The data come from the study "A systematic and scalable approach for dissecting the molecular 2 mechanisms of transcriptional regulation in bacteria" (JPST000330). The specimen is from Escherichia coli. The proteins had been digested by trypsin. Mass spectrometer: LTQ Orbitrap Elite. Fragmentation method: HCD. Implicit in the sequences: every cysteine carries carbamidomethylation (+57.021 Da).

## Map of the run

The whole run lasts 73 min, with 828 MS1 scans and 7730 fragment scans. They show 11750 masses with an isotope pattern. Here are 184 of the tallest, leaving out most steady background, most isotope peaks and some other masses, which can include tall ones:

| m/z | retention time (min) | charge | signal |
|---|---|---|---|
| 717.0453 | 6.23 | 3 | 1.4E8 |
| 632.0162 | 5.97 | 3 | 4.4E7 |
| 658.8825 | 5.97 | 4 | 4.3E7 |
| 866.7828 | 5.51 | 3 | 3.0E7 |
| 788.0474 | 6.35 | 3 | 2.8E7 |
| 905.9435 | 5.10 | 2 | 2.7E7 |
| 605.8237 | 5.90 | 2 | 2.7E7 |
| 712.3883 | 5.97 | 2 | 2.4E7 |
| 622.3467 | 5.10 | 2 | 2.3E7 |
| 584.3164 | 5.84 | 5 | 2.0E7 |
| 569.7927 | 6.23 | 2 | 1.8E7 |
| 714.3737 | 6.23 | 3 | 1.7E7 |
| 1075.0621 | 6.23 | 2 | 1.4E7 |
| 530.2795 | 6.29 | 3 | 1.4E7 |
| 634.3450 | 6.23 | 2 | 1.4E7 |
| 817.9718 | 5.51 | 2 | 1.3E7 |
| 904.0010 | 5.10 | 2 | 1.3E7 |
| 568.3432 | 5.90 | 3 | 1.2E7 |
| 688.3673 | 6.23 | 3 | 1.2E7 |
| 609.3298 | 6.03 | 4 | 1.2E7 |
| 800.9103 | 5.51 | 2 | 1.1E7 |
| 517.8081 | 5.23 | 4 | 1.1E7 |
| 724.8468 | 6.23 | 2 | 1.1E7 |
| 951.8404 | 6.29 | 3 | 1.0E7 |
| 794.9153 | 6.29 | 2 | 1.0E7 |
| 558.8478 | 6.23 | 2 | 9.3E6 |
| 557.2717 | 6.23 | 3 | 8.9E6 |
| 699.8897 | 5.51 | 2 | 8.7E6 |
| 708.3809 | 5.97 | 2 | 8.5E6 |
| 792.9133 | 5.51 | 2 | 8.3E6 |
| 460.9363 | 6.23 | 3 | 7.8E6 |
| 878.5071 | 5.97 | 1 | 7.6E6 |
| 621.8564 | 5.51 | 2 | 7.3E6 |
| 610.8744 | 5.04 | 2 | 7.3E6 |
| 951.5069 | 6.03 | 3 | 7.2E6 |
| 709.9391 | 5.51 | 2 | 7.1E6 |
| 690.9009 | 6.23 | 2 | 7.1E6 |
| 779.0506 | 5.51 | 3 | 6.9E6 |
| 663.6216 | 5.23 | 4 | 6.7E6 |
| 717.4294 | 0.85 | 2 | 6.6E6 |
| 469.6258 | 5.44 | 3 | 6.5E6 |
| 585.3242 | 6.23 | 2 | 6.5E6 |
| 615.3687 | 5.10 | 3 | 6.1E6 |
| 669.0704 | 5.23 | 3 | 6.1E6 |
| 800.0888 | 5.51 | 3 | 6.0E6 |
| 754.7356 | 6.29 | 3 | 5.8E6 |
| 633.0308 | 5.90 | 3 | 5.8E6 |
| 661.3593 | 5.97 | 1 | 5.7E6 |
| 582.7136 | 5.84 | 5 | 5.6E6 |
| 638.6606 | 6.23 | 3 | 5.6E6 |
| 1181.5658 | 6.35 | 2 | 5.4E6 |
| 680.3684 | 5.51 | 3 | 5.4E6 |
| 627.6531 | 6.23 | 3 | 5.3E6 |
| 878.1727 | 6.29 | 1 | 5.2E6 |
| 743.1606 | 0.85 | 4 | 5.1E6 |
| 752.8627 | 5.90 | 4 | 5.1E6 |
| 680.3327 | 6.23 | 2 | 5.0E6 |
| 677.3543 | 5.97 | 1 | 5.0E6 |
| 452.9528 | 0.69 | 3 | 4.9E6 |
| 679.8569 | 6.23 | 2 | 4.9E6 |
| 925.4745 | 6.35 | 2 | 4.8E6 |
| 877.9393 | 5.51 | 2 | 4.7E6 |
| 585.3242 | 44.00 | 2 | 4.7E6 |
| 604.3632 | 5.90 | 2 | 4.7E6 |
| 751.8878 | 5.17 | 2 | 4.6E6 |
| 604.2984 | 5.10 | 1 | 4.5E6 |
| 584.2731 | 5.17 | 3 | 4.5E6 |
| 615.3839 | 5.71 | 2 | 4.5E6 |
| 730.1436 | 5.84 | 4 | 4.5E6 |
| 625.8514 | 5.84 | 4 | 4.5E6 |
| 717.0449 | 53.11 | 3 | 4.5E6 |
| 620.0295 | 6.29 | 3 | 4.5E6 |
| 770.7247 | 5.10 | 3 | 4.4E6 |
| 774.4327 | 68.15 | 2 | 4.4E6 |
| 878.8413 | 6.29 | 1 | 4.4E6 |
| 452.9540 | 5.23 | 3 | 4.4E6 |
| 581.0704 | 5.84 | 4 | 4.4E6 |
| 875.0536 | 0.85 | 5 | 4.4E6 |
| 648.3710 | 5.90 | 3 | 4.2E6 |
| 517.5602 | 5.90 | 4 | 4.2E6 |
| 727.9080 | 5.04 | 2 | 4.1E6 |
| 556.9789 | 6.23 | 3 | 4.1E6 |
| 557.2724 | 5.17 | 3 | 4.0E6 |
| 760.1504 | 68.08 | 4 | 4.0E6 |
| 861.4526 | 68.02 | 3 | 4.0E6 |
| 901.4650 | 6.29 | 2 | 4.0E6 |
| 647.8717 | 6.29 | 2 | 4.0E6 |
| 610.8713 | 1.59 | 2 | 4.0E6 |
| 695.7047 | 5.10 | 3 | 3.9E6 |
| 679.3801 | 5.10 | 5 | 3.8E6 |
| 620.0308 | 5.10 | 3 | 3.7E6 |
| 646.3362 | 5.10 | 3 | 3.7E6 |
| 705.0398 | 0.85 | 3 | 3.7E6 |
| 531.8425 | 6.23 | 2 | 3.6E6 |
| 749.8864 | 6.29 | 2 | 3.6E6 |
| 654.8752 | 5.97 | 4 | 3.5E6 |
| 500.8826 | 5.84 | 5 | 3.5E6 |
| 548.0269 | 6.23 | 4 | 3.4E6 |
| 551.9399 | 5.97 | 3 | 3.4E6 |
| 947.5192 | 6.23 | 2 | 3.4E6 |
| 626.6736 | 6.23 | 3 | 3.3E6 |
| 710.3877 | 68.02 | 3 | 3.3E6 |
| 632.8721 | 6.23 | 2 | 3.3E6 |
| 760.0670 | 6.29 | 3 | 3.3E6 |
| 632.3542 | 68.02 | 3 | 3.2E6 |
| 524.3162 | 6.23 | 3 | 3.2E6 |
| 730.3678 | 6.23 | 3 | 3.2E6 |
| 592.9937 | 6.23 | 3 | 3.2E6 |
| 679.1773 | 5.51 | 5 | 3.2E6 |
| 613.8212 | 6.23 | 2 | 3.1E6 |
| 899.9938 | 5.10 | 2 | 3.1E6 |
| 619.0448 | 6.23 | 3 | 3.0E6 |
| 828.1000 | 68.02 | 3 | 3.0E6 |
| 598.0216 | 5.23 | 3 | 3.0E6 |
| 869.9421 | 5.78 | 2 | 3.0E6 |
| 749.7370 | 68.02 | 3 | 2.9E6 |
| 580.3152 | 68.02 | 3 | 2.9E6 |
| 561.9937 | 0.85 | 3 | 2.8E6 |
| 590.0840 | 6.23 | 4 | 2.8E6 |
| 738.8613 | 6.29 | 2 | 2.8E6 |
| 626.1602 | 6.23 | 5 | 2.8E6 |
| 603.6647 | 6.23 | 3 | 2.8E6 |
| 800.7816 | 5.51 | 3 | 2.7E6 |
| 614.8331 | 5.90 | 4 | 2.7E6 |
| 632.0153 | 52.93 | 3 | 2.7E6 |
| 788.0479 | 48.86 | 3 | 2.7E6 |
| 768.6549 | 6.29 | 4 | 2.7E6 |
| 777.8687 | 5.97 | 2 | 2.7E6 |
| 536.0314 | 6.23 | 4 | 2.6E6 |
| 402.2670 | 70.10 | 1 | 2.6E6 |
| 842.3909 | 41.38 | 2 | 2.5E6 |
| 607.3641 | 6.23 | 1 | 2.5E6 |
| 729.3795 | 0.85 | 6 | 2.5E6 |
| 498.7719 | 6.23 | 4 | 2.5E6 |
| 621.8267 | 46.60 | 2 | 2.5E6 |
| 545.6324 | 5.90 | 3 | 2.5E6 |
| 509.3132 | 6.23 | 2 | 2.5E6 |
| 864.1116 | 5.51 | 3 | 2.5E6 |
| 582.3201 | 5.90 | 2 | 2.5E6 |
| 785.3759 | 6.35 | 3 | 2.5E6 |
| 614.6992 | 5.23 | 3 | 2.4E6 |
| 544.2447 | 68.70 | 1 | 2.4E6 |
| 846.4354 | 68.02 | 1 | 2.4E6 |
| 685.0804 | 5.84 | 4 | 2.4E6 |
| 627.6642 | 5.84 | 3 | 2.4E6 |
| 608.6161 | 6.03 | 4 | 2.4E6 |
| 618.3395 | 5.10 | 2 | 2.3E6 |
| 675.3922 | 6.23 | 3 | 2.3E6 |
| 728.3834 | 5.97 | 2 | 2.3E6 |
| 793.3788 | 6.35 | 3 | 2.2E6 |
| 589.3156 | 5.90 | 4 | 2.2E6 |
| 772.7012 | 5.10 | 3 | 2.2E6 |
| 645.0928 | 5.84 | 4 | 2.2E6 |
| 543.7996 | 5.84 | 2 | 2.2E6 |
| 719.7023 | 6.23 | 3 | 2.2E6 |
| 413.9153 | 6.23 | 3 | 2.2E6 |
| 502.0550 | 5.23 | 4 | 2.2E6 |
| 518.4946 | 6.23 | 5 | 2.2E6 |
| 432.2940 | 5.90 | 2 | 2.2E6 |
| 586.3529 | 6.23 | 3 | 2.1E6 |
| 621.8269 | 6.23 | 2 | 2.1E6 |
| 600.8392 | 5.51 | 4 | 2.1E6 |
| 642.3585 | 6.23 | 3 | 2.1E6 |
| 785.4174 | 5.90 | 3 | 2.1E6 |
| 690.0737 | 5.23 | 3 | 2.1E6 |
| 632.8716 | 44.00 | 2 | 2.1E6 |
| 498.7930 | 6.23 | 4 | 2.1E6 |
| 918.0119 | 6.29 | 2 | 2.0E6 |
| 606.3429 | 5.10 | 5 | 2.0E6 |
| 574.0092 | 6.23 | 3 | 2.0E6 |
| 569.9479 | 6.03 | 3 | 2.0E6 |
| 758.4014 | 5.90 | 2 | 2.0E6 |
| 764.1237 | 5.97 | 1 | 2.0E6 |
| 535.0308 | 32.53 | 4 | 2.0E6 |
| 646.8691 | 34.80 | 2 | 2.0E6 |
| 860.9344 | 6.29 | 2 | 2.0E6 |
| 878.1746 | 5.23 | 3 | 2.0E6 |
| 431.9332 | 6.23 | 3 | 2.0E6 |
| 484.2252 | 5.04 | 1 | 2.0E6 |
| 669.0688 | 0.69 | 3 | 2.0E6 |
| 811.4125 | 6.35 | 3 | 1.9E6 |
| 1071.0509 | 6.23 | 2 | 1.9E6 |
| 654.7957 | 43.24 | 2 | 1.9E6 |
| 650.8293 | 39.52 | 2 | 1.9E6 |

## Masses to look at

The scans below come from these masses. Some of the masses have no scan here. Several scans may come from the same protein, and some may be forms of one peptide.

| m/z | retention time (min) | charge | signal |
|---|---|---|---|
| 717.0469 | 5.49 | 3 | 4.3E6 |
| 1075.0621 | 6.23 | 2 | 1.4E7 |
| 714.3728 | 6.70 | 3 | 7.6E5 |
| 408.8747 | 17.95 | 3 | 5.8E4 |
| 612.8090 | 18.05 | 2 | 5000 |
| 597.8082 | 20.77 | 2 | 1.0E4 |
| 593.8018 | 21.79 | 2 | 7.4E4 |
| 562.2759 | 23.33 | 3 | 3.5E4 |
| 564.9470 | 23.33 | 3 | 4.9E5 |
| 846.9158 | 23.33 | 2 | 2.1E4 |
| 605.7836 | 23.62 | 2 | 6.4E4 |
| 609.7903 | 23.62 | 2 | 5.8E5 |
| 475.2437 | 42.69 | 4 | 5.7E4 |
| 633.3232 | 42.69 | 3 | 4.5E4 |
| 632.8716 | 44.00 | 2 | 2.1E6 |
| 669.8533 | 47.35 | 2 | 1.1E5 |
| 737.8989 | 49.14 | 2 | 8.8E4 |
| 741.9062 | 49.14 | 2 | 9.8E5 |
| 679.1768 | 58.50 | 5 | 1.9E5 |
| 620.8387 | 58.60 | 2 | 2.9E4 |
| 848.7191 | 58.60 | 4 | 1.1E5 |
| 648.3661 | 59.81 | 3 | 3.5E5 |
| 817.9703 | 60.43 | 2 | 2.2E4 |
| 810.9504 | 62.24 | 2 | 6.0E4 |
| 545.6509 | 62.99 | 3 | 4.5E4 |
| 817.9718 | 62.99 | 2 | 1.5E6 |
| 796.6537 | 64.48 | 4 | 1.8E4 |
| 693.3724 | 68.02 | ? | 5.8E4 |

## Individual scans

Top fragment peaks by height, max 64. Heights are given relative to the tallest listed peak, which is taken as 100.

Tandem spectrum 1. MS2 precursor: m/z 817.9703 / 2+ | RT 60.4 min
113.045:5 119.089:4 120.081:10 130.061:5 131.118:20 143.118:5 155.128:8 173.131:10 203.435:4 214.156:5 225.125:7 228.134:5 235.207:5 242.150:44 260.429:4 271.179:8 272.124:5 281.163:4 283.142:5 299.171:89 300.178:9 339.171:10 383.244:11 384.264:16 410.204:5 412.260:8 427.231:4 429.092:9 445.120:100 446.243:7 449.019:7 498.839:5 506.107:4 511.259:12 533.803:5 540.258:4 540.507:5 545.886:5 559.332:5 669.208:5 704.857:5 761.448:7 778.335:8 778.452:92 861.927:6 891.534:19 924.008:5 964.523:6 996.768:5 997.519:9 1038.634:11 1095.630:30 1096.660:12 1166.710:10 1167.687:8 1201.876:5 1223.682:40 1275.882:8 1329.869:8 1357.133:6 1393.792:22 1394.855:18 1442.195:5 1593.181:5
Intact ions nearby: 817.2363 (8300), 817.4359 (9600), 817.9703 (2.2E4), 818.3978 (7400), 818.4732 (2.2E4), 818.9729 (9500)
ID: IQGIGAGFIPANLDLK(+8.01)
Probability: 99%
Protein: Cysteine synthase A (cysK, P0ABK6)
Peak identities:
778.452	y7
299.171	b3
242.150	b2
1223.682	y12
1095.630	y10
1393.792	y14
891.534	y8
383.244	y3
120.081	imm F
412.260	b4
155.128	y1
271.179	a3
225.125	b2-NH3
228.134	internal NL
283.142	internal PAN
214.156	a2
281.163	b3-H2O

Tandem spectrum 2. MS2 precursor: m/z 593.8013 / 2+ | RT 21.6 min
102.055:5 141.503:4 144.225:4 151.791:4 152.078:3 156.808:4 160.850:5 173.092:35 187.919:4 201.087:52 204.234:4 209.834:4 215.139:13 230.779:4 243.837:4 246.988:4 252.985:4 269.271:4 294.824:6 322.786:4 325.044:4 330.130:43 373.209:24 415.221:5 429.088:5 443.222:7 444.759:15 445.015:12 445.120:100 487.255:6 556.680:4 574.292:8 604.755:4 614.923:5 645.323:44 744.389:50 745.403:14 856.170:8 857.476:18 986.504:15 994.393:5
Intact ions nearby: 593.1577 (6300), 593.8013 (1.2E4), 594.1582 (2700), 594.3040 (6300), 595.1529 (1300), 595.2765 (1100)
ID: AEEIVASNPEK
Probability: 99%
Protein: Cysteine synthase A (cysK, P0ABK6)
Peak identities:
201.087	b2
744.389	y7
645.323	y6
330.130	b3
173.092	a2
373.209	y3
857.476	y8
487.255	y4
102.055	imm E

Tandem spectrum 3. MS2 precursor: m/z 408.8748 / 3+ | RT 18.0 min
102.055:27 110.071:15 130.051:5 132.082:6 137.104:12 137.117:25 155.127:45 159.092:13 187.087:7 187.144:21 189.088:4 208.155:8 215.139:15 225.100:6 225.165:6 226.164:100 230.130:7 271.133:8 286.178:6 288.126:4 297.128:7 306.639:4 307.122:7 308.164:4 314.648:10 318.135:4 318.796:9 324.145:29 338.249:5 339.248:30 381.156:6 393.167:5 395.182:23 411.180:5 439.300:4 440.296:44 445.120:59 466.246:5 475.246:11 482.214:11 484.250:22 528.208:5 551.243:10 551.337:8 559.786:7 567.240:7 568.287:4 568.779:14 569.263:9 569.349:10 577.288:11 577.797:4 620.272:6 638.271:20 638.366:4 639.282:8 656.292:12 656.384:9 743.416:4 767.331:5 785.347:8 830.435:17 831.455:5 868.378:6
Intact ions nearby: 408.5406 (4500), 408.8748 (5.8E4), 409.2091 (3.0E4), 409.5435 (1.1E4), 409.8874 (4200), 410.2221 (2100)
ID: AWHSSSETIAK(+8.01)
Probability: 99%
Protein: Alkyl hydroperoxide reductase C (ahpC, P0AE10)
Peak identities:
226.164	y2
155.127	y1
440.296	y4
339.248	y3
324.145	internal WH
102.055	imm E
137.117	y1-H2O
395.182	b3
484.250	y9^2+
187.144	internal TI-CO
638.271	b6-H2O
830.435	y8
110.071	imm H
215.139	internal TI
568.779	y10-NH3^2+
159.092	imm W
577.288	y10^2+
475.246	y9-H2O^2+
482.214	b4
208.155	y2-H2O
230.130	a2
286.178	internal TIA
225.100	internal HS
411.180	internal WHS
393.167	b7^2+
568.287	y10-H2O^2+
189.088	b3-H2O^2+
638.366	y6-H2O

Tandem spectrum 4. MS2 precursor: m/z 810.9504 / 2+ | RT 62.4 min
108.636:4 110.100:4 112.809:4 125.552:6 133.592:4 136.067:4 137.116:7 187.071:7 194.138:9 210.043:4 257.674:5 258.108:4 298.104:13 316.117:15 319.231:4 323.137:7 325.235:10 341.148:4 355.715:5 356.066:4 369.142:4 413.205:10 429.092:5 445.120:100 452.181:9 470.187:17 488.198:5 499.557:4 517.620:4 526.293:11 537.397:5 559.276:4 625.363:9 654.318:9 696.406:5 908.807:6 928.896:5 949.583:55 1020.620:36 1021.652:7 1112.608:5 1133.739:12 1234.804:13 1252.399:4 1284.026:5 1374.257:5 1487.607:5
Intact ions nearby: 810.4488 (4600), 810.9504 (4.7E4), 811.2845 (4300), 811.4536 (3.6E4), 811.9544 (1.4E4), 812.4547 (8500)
ID: EGEATLAPSLDLVGK(+8.01)I
Probability: 90%
Protein: Alkyl hydroperoxide reductase C (ahpC, P0AE10)
Peak identities:
949.583	y9
1020.620	y10
470.187	b5-H2O
316.117	b3
298.104	b3-H2O
413.205	internal PSLD
325.235	y3
654.318	b7-H2O
187.071	b2
488.198	b5
369.142	b4-H2O
258.108	internal GEA

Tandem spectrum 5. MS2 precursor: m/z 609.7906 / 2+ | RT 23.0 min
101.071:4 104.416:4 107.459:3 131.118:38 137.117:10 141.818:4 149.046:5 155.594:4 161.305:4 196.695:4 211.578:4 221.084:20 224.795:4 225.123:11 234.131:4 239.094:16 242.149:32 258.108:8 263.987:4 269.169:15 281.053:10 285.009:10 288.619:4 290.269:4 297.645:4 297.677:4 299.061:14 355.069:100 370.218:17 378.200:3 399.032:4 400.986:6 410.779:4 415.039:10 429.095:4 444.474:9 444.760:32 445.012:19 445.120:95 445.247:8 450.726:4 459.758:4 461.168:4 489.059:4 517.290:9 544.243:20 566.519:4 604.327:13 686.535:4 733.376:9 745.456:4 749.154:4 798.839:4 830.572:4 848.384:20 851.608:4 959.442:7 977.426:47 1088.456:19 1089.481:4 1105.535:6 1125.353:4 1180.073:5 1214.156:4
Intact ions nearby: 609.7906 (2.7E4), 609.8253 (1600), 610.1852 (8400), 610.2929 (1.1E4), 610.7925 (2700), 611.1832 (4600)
ID: LQEDESFTNK(+8.01)
Probability: 99%
Protein: Cysteine synthase A (cysK, P0ABK6)
Peak identities:
977.426	y8
242.149	b2
848.384	y7
544.243	y9-H2O^2+
1088.456	y9-NH3
370.218	y3
269.169	y2
604.327	y5
225.123	b2-NH3
137.117	y1-H2O
517.290	y4
101.071	imm Q

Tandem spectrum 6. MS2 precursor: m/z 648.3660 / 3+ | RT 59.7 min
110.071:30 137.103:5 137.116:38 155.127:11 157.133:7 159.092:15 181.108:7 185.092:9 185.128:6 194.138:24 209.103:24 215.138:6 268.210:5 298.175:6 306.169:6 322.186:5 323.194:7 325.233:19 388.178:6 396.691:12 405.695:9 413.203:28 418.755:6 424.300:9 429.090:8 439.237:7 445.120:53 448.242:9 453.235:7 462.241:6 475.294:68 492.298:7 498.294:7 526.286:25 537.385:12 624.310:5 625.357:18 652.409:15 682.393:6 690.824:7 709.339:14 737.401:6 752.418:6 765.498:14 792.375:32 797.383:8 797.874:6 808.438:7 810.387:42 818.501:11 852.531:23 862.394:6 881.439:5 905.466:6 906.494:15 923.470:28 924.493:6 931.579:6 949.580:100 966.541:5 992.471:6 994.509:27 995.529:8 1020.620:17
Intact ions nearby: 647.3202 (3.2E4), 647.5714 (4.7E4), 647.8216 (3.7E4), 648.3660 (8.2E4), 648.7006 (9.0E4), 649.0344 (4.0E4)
Compared with scan 4, the neutral mass is about 322.19 Da heavier. Recurring here: scan 4's y3, y9 and y10. Shifted by that mass: that scan's b5 to 810.387 (b7 here).
ID: WK(+8.01)EGEATLAPSLDLVGK(+8.01)I
Probability: 98%
Protein: Alkyl hydroperoxide reductase C (ahpC, P0AE10)
Peak identities:
949.580	y9
475.294	y9^2+
810.387	b7
792.375	b7-H2O
923.470	b8
413.203	internal PSLD
994.509	b9
526.286	internal PSLDL
194.138	internal GK(+8.01)
852.531	y8
325.233	y3
625.357	internal PSLDLV
1020.620	y10
159.092	imm W
906.494	b17^2+
652.409	y6
765.498	y7
709.339	b6
396.691	b7-H2O^2+
537.385	y5
185.092	internal PS
405.695	b7^2+
424.300	y4
453.235	b8-H2O^2+
323.194	b2
157.133	internal LA-CO
462.241	b8^2+
905.466	b8-H2O
215.138	internal TL
306.169	b2-NH3
931.579	y9-H2O
185.128	internal LA
298.175	internal PSL
268.210	y2

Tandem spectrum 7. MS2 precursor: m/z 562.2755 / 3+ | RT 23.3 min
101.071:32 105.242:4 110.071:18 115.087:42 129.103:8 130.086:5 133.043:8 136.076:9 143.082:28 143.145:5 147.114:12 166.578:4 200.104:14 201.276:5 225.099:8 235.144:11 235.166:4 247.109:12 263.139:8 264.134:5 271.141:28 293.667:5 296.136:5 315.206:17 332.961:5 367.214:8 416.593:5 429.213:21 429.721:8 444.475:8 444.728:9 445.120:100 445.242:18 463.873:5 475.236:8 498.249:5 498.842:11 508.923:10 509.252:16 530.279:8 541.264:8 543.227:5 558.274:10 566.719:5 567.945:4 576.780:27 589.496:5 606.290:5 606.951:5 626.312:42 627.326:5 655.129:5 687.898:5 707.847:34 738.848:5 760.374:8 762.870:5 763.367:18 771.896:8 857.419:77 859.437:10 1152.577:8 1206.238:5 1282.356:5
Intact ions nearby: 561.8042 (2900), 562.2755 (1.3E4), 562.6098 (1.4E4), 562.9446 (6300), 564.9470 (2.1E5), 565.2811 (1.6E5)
ID: AAQYVASHPGEVCPAK
Probability: 99%
Protein: Alkyl hydroperoxide reductase C (ahpC, P0AE10)
Peak identities:
857.419	y8
626.312	y12^2+
115.087	a2
707.847	y13^2+
101.071	imm Q
271.141	b3
143.082	b2
576.780	y11^2+
429.213	y8^2+
763.367	y14-NH3^2+
110.071	imm H
315.206	y3
200.104	internal AQ
147.114	y1
235.144	internal YV-CO
136.076	imm Y
541.264	y10^2+
760.374	y7
133.043	imm C(cam)
225.099	internal SH
475.236	y4
263.139	internal YV
129.103	y1-H2O
296.136	internal ASH
130.086	y1-NH3
543.227	internal PGEVC
762.870	y14-H2O^2+

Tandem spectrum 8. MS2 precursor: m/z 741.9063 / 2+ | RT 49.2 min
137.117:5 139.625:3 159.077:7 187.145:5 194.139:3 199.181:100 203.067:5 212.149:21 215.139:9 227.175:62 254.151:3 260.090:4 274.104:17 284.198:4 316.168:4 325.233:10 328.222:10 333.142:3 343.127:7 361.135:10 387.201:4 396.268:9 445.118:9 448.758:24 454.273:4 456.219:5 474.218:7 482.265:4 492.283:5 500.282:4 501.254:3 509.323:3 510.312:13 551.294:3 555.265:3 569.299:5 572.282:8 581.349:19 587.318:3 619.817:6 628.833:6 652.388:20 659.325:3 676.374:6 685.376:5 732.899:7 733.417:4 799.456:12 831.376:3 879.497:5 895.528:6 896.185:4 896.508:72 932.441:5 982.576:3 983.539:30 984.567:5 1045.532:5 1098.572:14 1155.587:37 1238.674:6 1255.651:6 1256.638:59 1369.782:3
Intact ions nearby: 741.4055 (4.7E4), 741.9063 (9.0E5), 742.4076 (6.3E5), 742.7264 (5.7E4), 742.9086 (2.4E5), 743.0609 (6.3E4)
ID: LLTGDSPFAANALGK(+8.01)
Probability: 99%
Protein: Protein/nucleic acid deglycase HchA (hchA, Q8XB78)
Peak identities:
199.181	a2
896.508	y9
227.175	b2
1256.638	y13
1155.587	y12
983.539	y10
448.758	y9^2+
212.149	y2
652.388	y7
581.349	y6
274.104	internal TGD
1098.572	y11
510.312	y5
799.456	y8
328.222	b3
325.233	y3
361.135	internal TGDS
215.139	internal LT
396.268	y4
572.282	internal PFAANA
732.899	precursor-H2O^2+
159.077	internal TG
619.817	y13-H2O^2+
187.145	internal LT-CO
137.117	y1-H2O
203.067	internal DS
569.299	b6-H2O
316.168	internal PFA
260.090	internal GDS
387.201	internal PFAA
482.265	b5-H2O
194.139	y2-H2O

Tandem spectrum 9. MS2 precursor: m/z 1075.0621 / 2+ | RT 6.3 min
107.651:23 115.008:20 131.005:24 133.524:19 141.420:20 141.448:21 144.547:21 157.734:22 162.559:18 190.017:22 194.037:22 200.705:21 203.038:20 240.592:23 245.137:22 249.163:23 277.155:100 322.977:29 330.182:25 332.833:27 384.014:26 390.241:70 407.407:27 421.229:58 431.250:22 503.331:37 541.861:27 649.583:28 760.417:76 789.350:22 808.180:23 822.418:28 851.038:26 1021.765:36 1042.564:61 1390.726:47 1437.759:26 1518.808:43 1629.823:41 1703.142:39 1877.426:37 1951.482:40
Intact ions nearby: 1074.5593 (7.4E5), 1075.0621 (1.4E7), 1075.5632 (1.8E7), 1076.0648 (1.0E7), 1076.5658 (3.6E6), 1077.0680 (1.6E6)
ID: YLLLQQFSNPANPEIHEK(+8.01)
Probability: 80%
Protein: Cysteine synthase A (cysK, P0ABK6), if the peptide is right
Peak identities:
277.155	b2
760.417	y6
390.241	b3
1042.564	y9
421.229	y3
503.331	b4
249.163	a2

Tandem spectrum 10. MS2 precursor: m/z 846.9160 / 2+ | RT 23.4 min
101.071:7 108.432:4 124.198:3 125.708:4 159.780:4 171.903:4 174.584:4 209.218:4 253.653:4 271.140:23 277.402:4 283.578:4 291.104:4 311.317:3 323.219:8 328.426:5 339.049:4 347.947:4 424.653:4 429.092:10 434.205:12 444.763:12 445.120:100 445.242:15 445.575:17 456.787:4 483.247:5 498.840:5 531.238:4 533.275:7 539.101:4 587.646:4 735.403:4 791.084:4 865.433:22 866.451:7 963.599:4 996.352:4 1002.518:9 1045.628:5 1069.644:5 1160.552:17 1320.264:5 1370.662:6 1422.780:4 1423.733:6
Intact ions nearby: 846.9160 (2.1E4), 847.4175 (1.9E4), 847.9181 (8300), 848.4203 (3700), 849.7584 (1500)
Relative to scan 7, the neutral mass is about 8.01 Da heavier. The peaks in common include scan 7's b3. Shifted by that mass: that scan's y3 to 323.219, y4 to 483.247, y8 to 865.433.
ID: AAQYVASHPGEVCPAK(+8.01)
Probability: 80%
Protein: Alkyl hydroperoxide reductase C (ahpC, P0AE10), if the peptide is right
Peak identities:
271.140	b3
865.433	y8
1160.552	y11
434.205	b4
323.219	y3
101.071	imm Q
533.275	b5
483.247	y4

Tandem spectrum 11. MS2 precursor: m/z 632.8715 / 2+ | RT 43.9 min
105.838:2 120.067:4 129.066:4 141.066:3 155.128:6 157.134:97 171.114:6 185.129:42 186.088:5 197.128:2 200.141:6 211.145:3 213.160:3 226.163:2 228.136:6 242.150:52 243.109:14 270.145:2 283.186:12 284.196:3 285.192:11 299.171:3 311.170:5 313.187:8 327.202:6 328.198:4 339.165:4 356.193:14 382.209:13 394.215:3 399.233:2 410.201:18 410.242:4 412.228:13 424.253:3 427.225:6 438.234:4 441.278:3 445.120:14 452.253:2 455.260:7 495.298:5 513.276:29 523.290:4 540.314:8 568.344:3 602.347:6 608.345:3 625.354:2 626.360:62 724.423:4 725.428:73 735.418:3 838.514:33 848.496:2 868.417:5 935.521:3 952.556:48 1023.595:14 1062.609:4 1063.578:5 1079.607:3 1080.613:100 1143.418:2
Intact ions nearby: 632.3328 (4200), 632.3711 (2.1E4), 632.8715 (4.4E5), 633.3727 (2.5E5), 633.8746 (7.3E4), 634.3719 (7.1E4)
ID: ALGANLVLTEGAK(+8.01)
Probability: 99%
Protein: Cysteine synthase A (cysK, P0ABK6)
Peak identities:
1080.613	y11
157.134	a2
725.428	y7
626.360	y6
242.150	b3
952.556	y9
185.129	b2
838.514	y8
513.276	y5
410.201	b5-NH3
1023.595	y10
243.109	internal GAN
356.193	internal LGAN
412.228	y4
283.186	y3
285.192	a4
313.187	b4
540.314	b6
155.128	y1
171.114	internal LG
228.136	internal NL
327.202	internal NLV
200.141	internal NL-CO
186.088	internal AN
523.290	b6-NH3
1062.609	y11-H2O
129.066	internal GA
299.171	internal ANL
608.345	y6-H2O
394.215	y4-H2O
935.521	y9-NH3
213.160	internal LV
226.163	y2

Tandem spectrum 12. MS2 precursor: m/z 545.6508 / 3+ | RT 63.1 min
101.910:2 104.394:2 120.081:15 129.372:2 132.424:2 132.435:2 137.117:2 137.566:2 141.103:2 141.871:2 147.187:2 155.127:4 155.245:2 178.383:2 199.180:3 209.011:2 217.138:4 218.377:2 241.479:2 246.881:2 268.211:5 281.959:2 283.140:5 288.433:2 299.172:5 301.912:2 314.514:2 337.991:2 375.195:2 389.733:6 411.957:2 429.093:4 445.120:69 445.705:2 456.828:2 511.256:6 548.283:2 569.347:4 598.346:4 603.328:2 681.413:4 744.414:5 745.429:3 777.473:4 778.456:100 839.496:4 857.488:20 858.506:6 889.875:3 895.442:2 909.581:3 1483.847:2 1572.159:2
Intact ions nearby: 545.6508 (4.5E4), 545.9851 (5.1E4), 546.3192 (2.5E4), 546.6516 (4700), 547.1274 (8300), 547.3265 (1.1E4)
Same neutral mass as scan 1, in a different charge state, but 3 min later. Recurring here: that scan's b3, y1 and y7.
ID: IQGIGAGFIPANLDLK(+8.01)
Probability: 85%
Protein: Cysteine synthase A (cysK, P0ABK6)
Peak identities:
778.456	y7
857.488	b9
120.081	imm F
511.256	internal PANLD
389.733	y7^2+
283.140	internal PAN
299.172	b3
744.414	b8
268.211	y2
155.127	y1
681.413	y6
137.117	y1-H2O

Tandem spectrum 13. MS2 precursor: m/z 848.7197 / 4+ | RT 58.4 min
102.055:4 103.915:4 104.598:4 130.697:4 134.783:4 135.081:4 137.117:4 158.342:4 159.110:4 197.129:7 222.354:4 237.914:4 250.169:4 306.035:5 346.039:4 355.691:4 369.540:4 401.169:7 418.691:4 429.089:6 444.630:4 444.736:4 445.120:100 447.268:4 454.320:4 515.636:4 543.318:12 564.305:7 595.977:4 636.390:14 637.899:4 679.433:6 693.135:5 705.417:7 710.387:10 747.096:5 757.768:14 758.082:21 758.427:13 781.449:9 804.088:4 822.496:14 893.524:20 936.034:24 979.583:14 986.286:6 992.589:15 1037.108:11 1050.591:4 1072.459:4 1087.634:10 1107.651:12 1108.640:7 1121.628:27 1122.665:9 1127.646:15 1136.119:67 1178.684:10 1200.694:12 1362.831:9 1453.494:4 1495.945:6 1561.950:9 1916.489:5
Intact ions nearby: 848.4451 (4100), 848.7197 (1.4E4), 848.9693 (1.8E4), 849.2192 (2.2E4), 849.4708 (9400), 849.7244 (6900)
ID: GK(+8.01)TDLISVAVEPTDSPVIAQALAGEEIK(+8.01)PGPHK(+8.01)
Probability: 90%
Protein: Cysteine synthase A (cysK, P0ABK6)
Peak identities:
1136.119	y22^2+
1121.628	b11
936.034	y18^2+
893.524	b9
992.589	b10
822.496	b8
636.390	b6
757.768	y22^3+
1200.694	b12-H2O
543.318	y5
781.449	y15^2+
401.169	internal PTDS
705.417	b7-H2O
679.433	y6
447.268	b9^2+
1050.591	y9
102.055	imm E
137.117	y1-H2O

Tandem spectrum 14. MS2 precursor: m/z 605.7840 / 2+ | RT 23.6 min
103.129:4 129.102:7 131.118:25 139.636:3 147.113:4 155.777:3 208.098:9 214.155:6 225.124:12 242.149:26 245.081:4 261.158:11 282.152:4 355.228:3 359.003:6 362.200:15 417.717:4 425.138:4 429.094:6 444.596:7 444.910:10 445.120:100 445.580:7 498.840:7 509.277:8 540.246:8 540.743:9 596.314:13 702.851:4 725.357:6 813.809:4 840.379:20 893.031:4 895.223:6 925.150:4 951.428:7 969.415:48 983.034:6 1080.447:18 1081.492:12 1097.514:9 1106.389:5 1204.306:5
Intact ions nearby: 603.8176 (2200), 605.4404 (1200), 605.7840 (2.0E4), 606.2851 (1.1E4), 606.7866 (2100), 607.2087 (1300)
Against scan 5, this peptide measures about 8.01 Da lighter. Shared peaks include that scan's b2. Shifted by that mass: that scan's y2 to 261.158, y3 to 362.200, y4 to 509.277, y5 to 596.314, y7 to 840.379.
ID: LQEDESFTNK
Probability: 99%
Protein: Cysteine synthase A (cysK, P0ABK6)
Peak identities:
969.415	y8
242.149	b2
840.379	y7
1080.447	y9-NH3
362.200	y3
596.314	y5
225.124	b2-NH3
261.158	y2
540.743	y9-H2O^2+ 13C
509.277	y4
540.246	y9-H2O^2+
951.428	y8-H2O
129.102	y1-H2O
214.155	a2
725.357	y6
245.081	internal ED
147.113	y1

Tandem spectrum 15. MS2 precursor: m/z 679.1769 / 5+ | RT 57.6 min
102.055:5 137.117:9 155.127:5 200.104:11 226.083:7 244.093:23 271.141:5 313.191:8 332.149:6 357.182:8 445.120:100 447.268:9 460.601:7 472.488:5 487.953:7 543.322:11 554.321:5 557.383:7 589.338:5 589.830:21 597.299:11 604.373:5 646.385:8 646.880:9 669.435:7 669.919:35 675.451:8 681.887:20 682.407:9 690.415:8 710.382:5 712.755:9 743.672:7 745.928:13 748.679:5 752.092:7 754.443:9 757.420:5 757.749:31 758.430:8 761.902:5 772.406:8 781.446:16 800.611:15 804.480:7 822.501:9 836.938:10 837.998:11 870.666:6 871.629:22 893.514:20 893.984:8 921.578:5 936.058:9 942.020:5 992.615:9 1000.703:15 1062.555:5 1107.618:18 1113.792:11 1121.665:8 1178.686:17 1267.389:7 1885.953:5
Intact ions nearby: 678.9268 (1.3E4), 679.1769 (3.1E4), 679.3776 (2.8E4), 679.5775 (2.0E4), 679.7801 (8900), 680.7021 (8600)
Same neutral mass as scan 13, in a different charge state. The peaks in common include that scan's b9, b9^2+, y5 and y15^2+.
ID: GK(+8.01)TDLISVAVEPTDSPVIAQALAGEEIK(+8.01)PGPHK(+8.01)
Probability: 90%
Protein: Cysteine synthase A (cysK, P0ABK6)
Peak identities:
757.749	y22^3+
589.830	y11^2+
893.514	b9
681.887	y13^2+
1107.618	y10
781.446	y15^2+
745.928	y14^2+
543.322	y5
137.117	y1-H2O
447.268	b9^2+
313.191	internal IAQ
804.480	b8-H2O
554.321	y10^2+
155.127	y1
271.141	internal AQA
102.055	imm E

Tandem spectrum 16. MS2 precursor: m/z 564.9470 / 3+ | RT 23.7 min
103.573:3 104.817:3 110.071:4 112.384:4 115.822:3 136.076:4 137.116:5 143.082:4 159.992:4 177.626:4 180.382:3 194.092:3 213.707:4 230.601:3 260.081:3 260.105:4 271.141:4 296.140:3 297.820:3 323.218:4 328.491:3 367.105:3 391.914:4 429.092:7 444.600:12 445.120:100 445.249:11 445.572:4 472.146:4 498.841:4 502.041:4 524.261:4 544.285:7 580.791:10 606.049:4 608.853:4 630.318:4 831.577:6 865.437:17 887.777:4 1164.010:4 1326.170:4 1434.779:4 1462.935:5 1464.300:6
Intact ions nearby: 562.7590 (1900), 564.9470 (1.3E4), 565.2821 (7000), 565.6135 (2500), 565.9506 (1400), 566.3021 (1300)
Compared with scan 7, the neutral mass is about 8.01 Da heavier. Shared peaks include scan 7's b2 and b3. Shifted by that mass, divided by the ion's charge: that scan's y3 to 323.218, y8 to 865.437, y11^2+ to 580.791, y12^2+ to 630.318.
ID: AAQYVASHPGEVCPAK(+8.01)
Probability: 90%
Protein: Alkyl hydroperoxide reductase C (ahpC, P0AE10)
Peak identities:
865.437	y8
580.791	y11^2+
137.116	y1-H2O
143.082	b2
136.076	imm Y
271.141	b3
323.218	y3
110.071	imm H
630.318	y12^2+

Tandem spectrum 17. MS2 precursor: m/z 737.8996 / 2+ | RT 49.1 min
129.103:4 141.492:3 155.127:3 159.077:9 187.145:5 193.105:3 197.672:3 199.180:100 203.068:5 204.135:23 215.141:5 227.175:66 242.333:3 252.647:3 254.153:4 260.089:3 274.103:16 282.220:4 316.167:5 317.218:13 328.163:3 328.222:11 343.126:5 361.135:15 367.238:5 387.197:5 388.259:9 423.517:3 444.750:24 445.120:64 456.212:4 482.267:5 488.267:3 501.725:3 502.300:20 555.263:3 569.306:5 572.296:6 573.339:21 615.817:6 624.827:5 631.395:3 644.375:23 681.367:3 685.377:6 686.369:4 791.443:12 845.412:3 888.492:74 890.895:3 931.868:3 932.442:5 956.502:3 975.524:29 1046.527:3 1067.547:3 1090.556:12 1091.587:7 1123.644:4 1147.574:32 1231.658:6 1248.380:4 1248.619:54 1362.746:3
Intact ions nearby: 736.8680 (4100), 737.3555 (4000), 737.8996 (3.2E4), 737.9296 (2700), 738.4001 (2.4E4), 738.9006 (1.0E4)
Against scan 8, the neutral mass is about 8.01 Da lighter. Recurring here: scan 8's b2 and b3. Shifted by that mass: that scan's y2 to 204.135, y3 to 317.218, y4 to 388.259, y5 to 502.300, y6 to 573.339.
ID: LLTGDSPFAANALGK
Probability: 99%
Protein: Protein/nucleic acid deglycase HchA (hchA, Q8XB78)
Peak identities:
199.180	a2
888.492	y9
227.175	b2
1248.619	y13
1147.574	y12
975.524	y10
444.750	y9^2+
644.375	y7
204.135	y2
573.339	y6
502.300	y5
274.103	internal TGD
361.135	internal TGDS
317.218	y3
791.443	y8
1090.556	y11
328.222	b3
388.259	y4
159.077	internal TG
615.817	y13-H2O^2+
367.238	b4-H2O
215.141	internal LT
187.145	internal LT-CO
203.068	internal DS
624.827	y13^2+
482.267	b5-H2O
316.167	internal PFA
129.103	y1-H2O
488.267	y10^2+
681.367	y14^2+
328.163	internal AANA
260.089	internal GDS

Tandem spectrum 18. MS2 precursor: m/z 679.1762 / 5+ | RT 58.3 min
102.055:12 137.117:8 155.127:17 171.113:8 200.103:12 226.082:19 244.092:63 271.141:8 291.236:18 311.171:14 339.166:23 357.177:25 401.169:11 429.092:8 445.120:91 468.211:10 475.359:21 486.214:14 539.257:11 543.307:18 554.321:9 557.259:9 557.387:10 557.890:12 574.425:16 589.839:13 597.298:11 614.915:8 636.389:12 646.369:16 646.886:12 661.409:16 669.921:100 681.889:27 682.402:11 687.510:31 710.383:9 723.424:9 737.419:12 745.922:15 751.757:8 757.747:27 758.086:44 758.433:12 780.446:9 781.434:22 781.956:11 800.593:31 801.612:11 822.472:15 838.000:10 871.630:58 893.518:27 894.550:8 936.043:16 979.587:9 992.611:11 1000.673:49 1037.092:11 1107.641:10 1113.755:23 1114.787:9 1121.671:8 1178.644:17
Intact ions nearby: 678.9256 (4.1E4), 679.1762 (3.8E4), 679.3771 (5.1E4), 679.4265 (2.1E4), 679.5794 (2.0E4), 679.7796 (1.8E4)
The same precursor as scan 15. Shared peaks include scan 15's b9, y1, y11^2+, y13^2+, y14^2+, y15^2+ and y22^3+.
ID: GK(+8.01)TDLISVAVEPTDSPVIAQALAGEEIK(+8.01)PGPHK(+8.01)
Probability: 90%
Protein: Cysteine synthase A (cysK, P0ABK6)
Peak identities:
758.086	y22^3+ 13C
757.747	y22^3+
893.518	b9
681.889	y13^2+
781.434	y15^2+
543.307	y5
155.127	y1
1178.644	y11
936.043	y18^2+
646.369	y12^2+
745.922	y14^2+
822.472	b8
589.839	y11^2+
102.055	imm E
737.419	y14-NH3^2+
636.389	b6
401.169	internal PTDS
723.424	b7
137.117	y1-H2O
271.141	internal AQA

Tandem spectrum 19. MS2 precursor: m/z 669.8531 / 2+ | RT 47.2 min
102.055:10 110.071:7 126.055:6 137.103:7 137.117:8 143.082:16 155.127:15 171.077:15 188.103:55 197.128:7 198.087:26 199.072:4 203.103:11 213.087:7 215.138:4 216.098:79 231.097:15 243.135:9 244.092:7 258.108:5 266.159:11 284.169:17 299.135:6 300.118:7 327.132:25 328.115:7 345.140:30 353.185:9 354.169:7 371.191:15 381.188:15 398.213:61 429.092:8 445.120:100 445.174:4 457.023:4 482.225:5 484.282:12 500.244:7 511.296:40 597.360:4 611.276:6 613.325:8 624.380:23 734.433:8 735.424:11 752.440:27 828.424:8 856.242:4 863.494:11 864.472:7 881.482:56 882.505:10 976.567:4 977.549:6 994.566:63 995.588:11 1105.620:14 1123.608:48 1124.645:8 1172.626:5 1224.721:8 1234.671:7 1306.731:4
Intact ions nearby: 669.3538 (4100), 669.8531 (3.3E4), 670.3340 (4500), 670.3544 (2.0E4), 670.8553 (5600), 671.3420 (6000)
ID: NTELEQLINEK(+8.01)
Probability: 99%
Protein: GTP cyclohydrolase 1 type 2 homolog (ybgI, P0AFP8)
Peak identities:
216.098	b2
994.566	y8
398.213	y3
881.482	y7
188.103	a2
1123.608	y9
511.296	y4
345.140	b3
752.440	y6
198.087	b2-H2O
327.132	b3-H2O
624.380	y5
284.169	y2
231.097	internal TE
381.188	y3-NH3
371.191	internal LEQ
155.127	y1
203.103	internal TE-CO
266.159	y2-H2O
102.055	imm E
243.135	internal EL
353.185	internal LEQ-H2O
137.117	y1-H2O
734.433	y6-H2O
328.115	b3-NH3
213.087	internal TE-H2O
244.092	internal NE
258.108	internal EQ
199.072	b2-NH3
215.138	internal EL-CO

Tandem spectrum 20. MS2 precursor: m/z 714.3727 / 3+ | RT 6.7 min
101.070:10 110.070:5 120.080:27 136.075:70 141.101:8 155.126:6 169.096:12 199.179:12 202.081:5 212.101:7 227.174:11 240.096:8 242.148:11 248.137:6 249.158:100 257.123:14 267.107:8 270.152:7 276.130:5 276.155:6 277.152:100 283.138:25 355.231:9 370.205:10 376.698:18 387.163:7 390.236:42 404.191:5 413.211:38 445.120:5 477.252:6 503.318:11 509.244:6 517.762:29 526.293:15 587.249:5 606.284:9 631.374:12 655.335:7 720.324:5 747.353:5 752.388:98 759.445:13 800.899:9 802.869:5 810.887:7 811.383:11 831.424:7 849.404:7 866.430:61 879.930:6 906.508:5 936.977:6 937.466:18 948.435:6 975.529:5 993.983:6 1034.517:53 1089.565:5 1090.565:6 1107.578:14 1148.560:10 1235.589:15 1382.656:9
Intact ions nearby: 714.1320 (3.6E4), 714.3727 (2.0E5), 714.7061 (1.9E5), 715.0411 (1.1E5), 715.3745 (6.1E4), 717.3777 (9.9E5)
ID: YLLLQQFSNPANPEIHEK
Probability: 99%
Protein: Cysteine synthase A (cysK, P0ABK6)
Peak identities:
277.152	b2
249.158	a2
752.388	y6
136.075	imm Y
866.430	y7
1034.517	y9
390.236	b3
413.211	y3
517.762	y9^2+
120.080	imm F
283.138	internal NPA
937.466	y8
376.698	y6^2+
526.293	y4
1235.589	y11
1107.578	b9
257.123	internal QQ
199.179	internal LL-CO
169.096	internal PA
631.374	b5
242.148	internal LQ
227.174	internal LL
811.383	y14-NH3^2+
503.318	b4
101.070	imm Q
1148.560	y10
370.205	internal LQQ
355.231	internal LLQ
1382.656	y12
606.284	internal PEIHE
141.101	internal PA-CO
267.107	internal HE
810.887	y14-H2O^2+
849.404	y7-NH3
655.335	y5
212.101	internal NP
276.155	y2
248.137	internal QF-CO
509.244	y9-NH3^2+
1090.565	b9-H2O 13C
906.508	b7
1089.565	b9-H2O
110.070	imm H
747.353	y13-NH3^2+
975.529	b8-H2O
404.191	internal QQF
202.081	internal SN
276.130	internal QF

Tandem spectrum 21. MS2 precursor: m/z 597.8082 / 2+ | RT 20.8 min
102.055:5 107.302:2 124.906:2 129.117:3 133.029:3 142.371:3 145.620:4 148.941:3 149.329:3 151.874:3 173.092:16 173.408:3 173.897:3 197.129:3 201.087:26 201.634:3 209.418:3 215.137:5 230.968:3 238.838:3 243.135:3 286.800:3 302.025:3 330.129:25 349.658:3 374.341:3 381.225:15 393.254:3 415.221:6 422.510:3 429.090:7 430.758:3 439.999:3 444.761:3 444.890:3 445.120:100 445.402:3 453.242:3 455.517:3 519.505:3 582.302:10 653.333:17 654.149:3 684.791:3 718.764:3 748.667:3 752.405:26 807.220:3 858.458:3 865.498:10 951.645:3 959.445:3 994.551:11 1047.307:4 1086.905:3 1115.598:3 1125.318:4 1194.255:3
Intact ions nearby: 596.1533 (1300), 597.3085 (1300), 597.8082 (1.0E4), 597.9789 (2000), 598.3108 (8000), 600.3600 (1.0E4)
Relative to scan 2, this peptide measures about 8.01 Da heavier. Shared peaks include scan 2's b2 and b3. Shifted by that mass: that scan's y3 to 381.225, y6 to 653.333, y7 to 752.405, y8 to 865.498.
ID: AEEIVASNPEK(+8.01)
Probability: 99%
Protein: Cysteine synthase A (cysK, P0ABK6)
Peak identities:
752.405	y7
201.087	b2
330.129	b3
653.333	y6
173.092	a2
381.225	y3
582.302	y5
865.498	y8
102.055	imm E

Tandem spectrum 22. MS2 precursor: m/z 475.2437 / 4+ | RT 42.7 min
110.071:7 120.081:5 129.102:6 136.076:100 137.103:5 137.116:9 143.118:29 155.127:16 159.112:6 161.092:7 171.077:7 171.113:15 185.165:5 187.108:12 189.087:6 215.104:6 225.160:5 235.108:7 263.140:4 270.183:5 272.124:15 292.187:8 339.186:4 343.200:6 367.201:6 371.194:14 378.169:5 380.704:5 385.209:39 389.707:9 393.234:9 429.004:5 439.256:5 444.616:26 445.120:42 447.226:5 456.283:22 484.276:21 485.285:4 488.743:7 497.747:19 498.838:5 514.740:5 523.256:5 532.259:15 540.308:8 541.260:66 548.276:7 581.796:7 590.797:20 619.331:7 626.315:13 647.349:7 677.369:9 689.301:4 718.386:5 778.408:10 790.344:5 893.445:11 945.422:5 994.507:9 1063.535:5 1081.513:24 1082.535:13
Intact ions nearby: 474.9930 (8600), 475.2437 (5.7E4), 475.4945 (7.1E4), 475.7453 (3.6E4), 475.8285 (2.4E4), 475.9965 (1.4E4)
ID: LGVDVYAVSTDTHFTHK(+8.01)
Probability: 99%
Protein: Alkyl hydroperoxide reductase C (ahpC, P0AE10)
Peak identities:
136.076	imm Y
541.260	y9^2+
385.209	b4
143.118	a2
1081.513	y9
456.283	a5
484.276	b5
590.797	y10^2+
497.747	y8^2+
155.127	y1
532.259	y9-H2O^2+
171.113	b2
272.124	internal GVD
371.194	internal GVDV
626.315	y11^2+
187.108	internal VS
893.445	y7
778.408	y6
393.234	y3
389.707	y6^2+
137.116	y1-H2O
677.369	y5
540.308	y4
292.187	y2
161.092	internal ST-CO
110.071	imm H
647.349	b6
171.077	internal ST-H2O
581.796	y10-H2O^2+
488.743	y8-H2O^2+
235.108	internal YA
159.112	internal VS-CO
367.201	b4-H2O
189.087	internal ST
215.104	internal VD
718.386	b7
378.169	internal DVY
120.081	imm F
270.183	b3
380.704	y6-H2O^2+
447.226	y7^2+
263.140	internal VY
339.186	y5^2+

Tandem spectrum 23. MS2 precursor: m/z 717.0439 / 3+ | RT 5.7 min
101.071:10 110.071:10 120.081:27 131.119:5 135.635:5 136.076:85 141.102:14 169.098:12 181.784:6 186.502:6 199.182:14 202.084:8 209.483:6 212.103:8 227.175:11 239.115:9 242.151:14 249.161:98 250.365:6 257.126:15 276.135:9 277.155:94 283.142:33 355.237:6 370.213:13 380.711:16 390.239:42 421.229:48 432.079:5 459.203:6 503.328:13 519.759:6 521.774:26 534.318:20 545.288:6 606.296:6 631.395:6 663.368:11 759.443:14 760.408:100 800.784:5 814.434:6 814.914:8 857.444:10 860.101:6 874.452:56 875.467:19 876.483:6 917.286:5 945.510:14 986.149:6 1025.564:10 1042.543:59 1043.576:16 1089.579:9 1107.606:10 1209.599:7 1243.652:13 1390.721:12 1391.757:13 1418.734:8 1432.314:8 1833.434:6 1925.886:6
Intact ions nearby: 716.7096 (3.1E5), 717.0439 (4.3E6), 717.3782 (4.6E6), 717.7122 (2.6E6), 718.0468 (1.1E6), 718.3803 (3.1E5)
Against scan 20, the neutral mass is about 8.01 Da heavier. The peaks in common include scan 20's b2, b3 and b4. Moved by the same mass, divided by the ion's charge: that scan's y3 to 421.229, y4 to 534.318, y6 to 760.408, y6^2+ to 380.711, y7 to 874.452.
ID: YLLLQQFSNPANPEIHEK(+8.01)
Probability: 99%
Protein: Cysteine synthase A (cysK, P0ABK6)
Peak identities:
760.408	y6
249.161	a2
277.155	b2
136.076	imm Y
1042.543	y9
874.452	y7
421.229	y3
390.239	b3
283.142	internal NPA
120.081	imm F
521.774	y9^2+
534.318	y4
380.711	y6^2+
257.126	internal QQ
141.102	internal PA-CO
759.443	b6
242.151	internal LQ
199.182	internal LL-CO
503.328	b4
169.098	internal PA
227.175	internal LL
101.071	imm Q
110.071	imm H
276.135	internal QF
1089.579	b9-H2O
212.103	internal NP
202.084	internal SN
355.237	internal LLQ

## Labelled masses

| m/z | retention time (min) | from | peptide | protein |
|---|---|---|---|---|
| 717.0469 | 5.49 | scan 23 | YLLLQQFSNPANPEIHEK(+8.01) | cysK |
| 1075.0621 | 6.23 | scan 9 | YLLLQQFSNPANPEIHEK(+8.01) (uncertain) | cysK, if the peptide is right |
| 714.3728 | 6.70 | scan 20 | YLLLQQFSNPANPEIHEK | cysK |
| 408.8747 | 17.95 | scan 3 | AWHSSSETIAK(+8.01) | ahpC |
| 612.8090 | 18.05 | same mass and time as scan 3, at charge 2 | AWHSSSETIAK(+8.01) | ahpC |
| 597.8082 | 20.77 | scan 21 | AEEIVASNPEK(+8.01) | cysK |
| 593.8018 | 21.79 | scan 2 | AEEIVASNPEK | cysK |
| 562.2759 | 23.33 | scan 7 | AAQYVASHPGEVCPAK | ahpC |
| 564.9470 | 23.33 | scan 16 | AAQYVASHPGEVCPAK(+8.01) | ahpC |
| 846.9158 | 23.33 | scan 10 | AAQYVASHPGEVCPAK(+8.01) (uncertain) | ahpC, if the peptide is right |
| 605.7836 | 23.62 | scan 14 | LQEDESFTNK | cysK |
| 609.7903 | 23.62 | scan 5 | LQEDESFTNK(+8.01) | cysK |
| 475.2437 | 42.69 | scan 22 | LGVDVYAVSTDTHFTHK(+8.01) | ahpC |
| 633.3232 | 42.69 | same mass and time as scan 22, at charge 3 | LGVDVYAVSTDTHFTHK(+8.01) | ahpC |
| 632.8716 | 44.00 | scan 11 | ALGANLVLTEGAK(+8.01) | cysK |
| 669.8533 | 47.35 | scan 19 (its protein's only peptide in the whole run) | NTELEQLINEK(+8.01) | ybgI (rests on one peptide) |
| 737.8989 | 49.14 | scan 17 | LLTGDSPFAANALGK | hchA |
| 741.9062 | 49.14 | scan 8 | LLTGDSPFAANALGK(+8.01) | hchA |
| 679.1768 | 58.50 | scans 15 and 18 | GK(+8.01)TDLISVAVEPTDSPVIAQALAGEEIK(+8.01)PGPHK(+8.01) | cysK |
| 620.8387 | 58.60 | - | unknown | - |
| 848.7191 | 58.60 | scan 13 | GK(+8.01)TDLISVAVEPTDSPVIAQALAGEEIK(+8.01)PGPHK(+8.01) | cysK |
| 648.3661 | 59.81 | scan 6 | WK(+8.01)EGEATLAPSLDLVGK(+8.01)I | ahpC |
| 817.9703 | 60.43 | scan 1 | IQGIGAGFIPANLDLK(+8.01) | cysK |
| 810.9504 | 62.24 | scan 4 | EGEATLAPSLDLVGK(+8.01)I | ahpC |
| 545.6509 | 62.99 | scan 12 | IQGIGAGFIPANLDLK(+8.01) | cysK |
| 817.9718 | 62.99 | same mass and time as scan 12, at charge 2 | IQGIGAGFIPANLDLK(+8.01) | cysK |
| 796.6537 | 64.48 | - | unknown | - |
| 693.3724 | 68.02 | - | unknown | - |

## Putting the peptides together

- Scans 1, 2, 5, 11, 12, 13, 14, 15, 18, 20, 21 and 23: 6 peptides of Cysteine synthase A (cysK, P0ABK6). These scans cover residues 106-118, 127-155, 194-242 and 284-293 of its 323 residues. Scan 9 may belong here too.
- Scans 3, 4, 6, 7, 16 and 22: 5 peptides of Alkyl hydroperoxide reductase C (ahpC, P0AE10). These scans cover residues 64-91 and 154-187 of its 187 residues. Scan 10 may belong here too.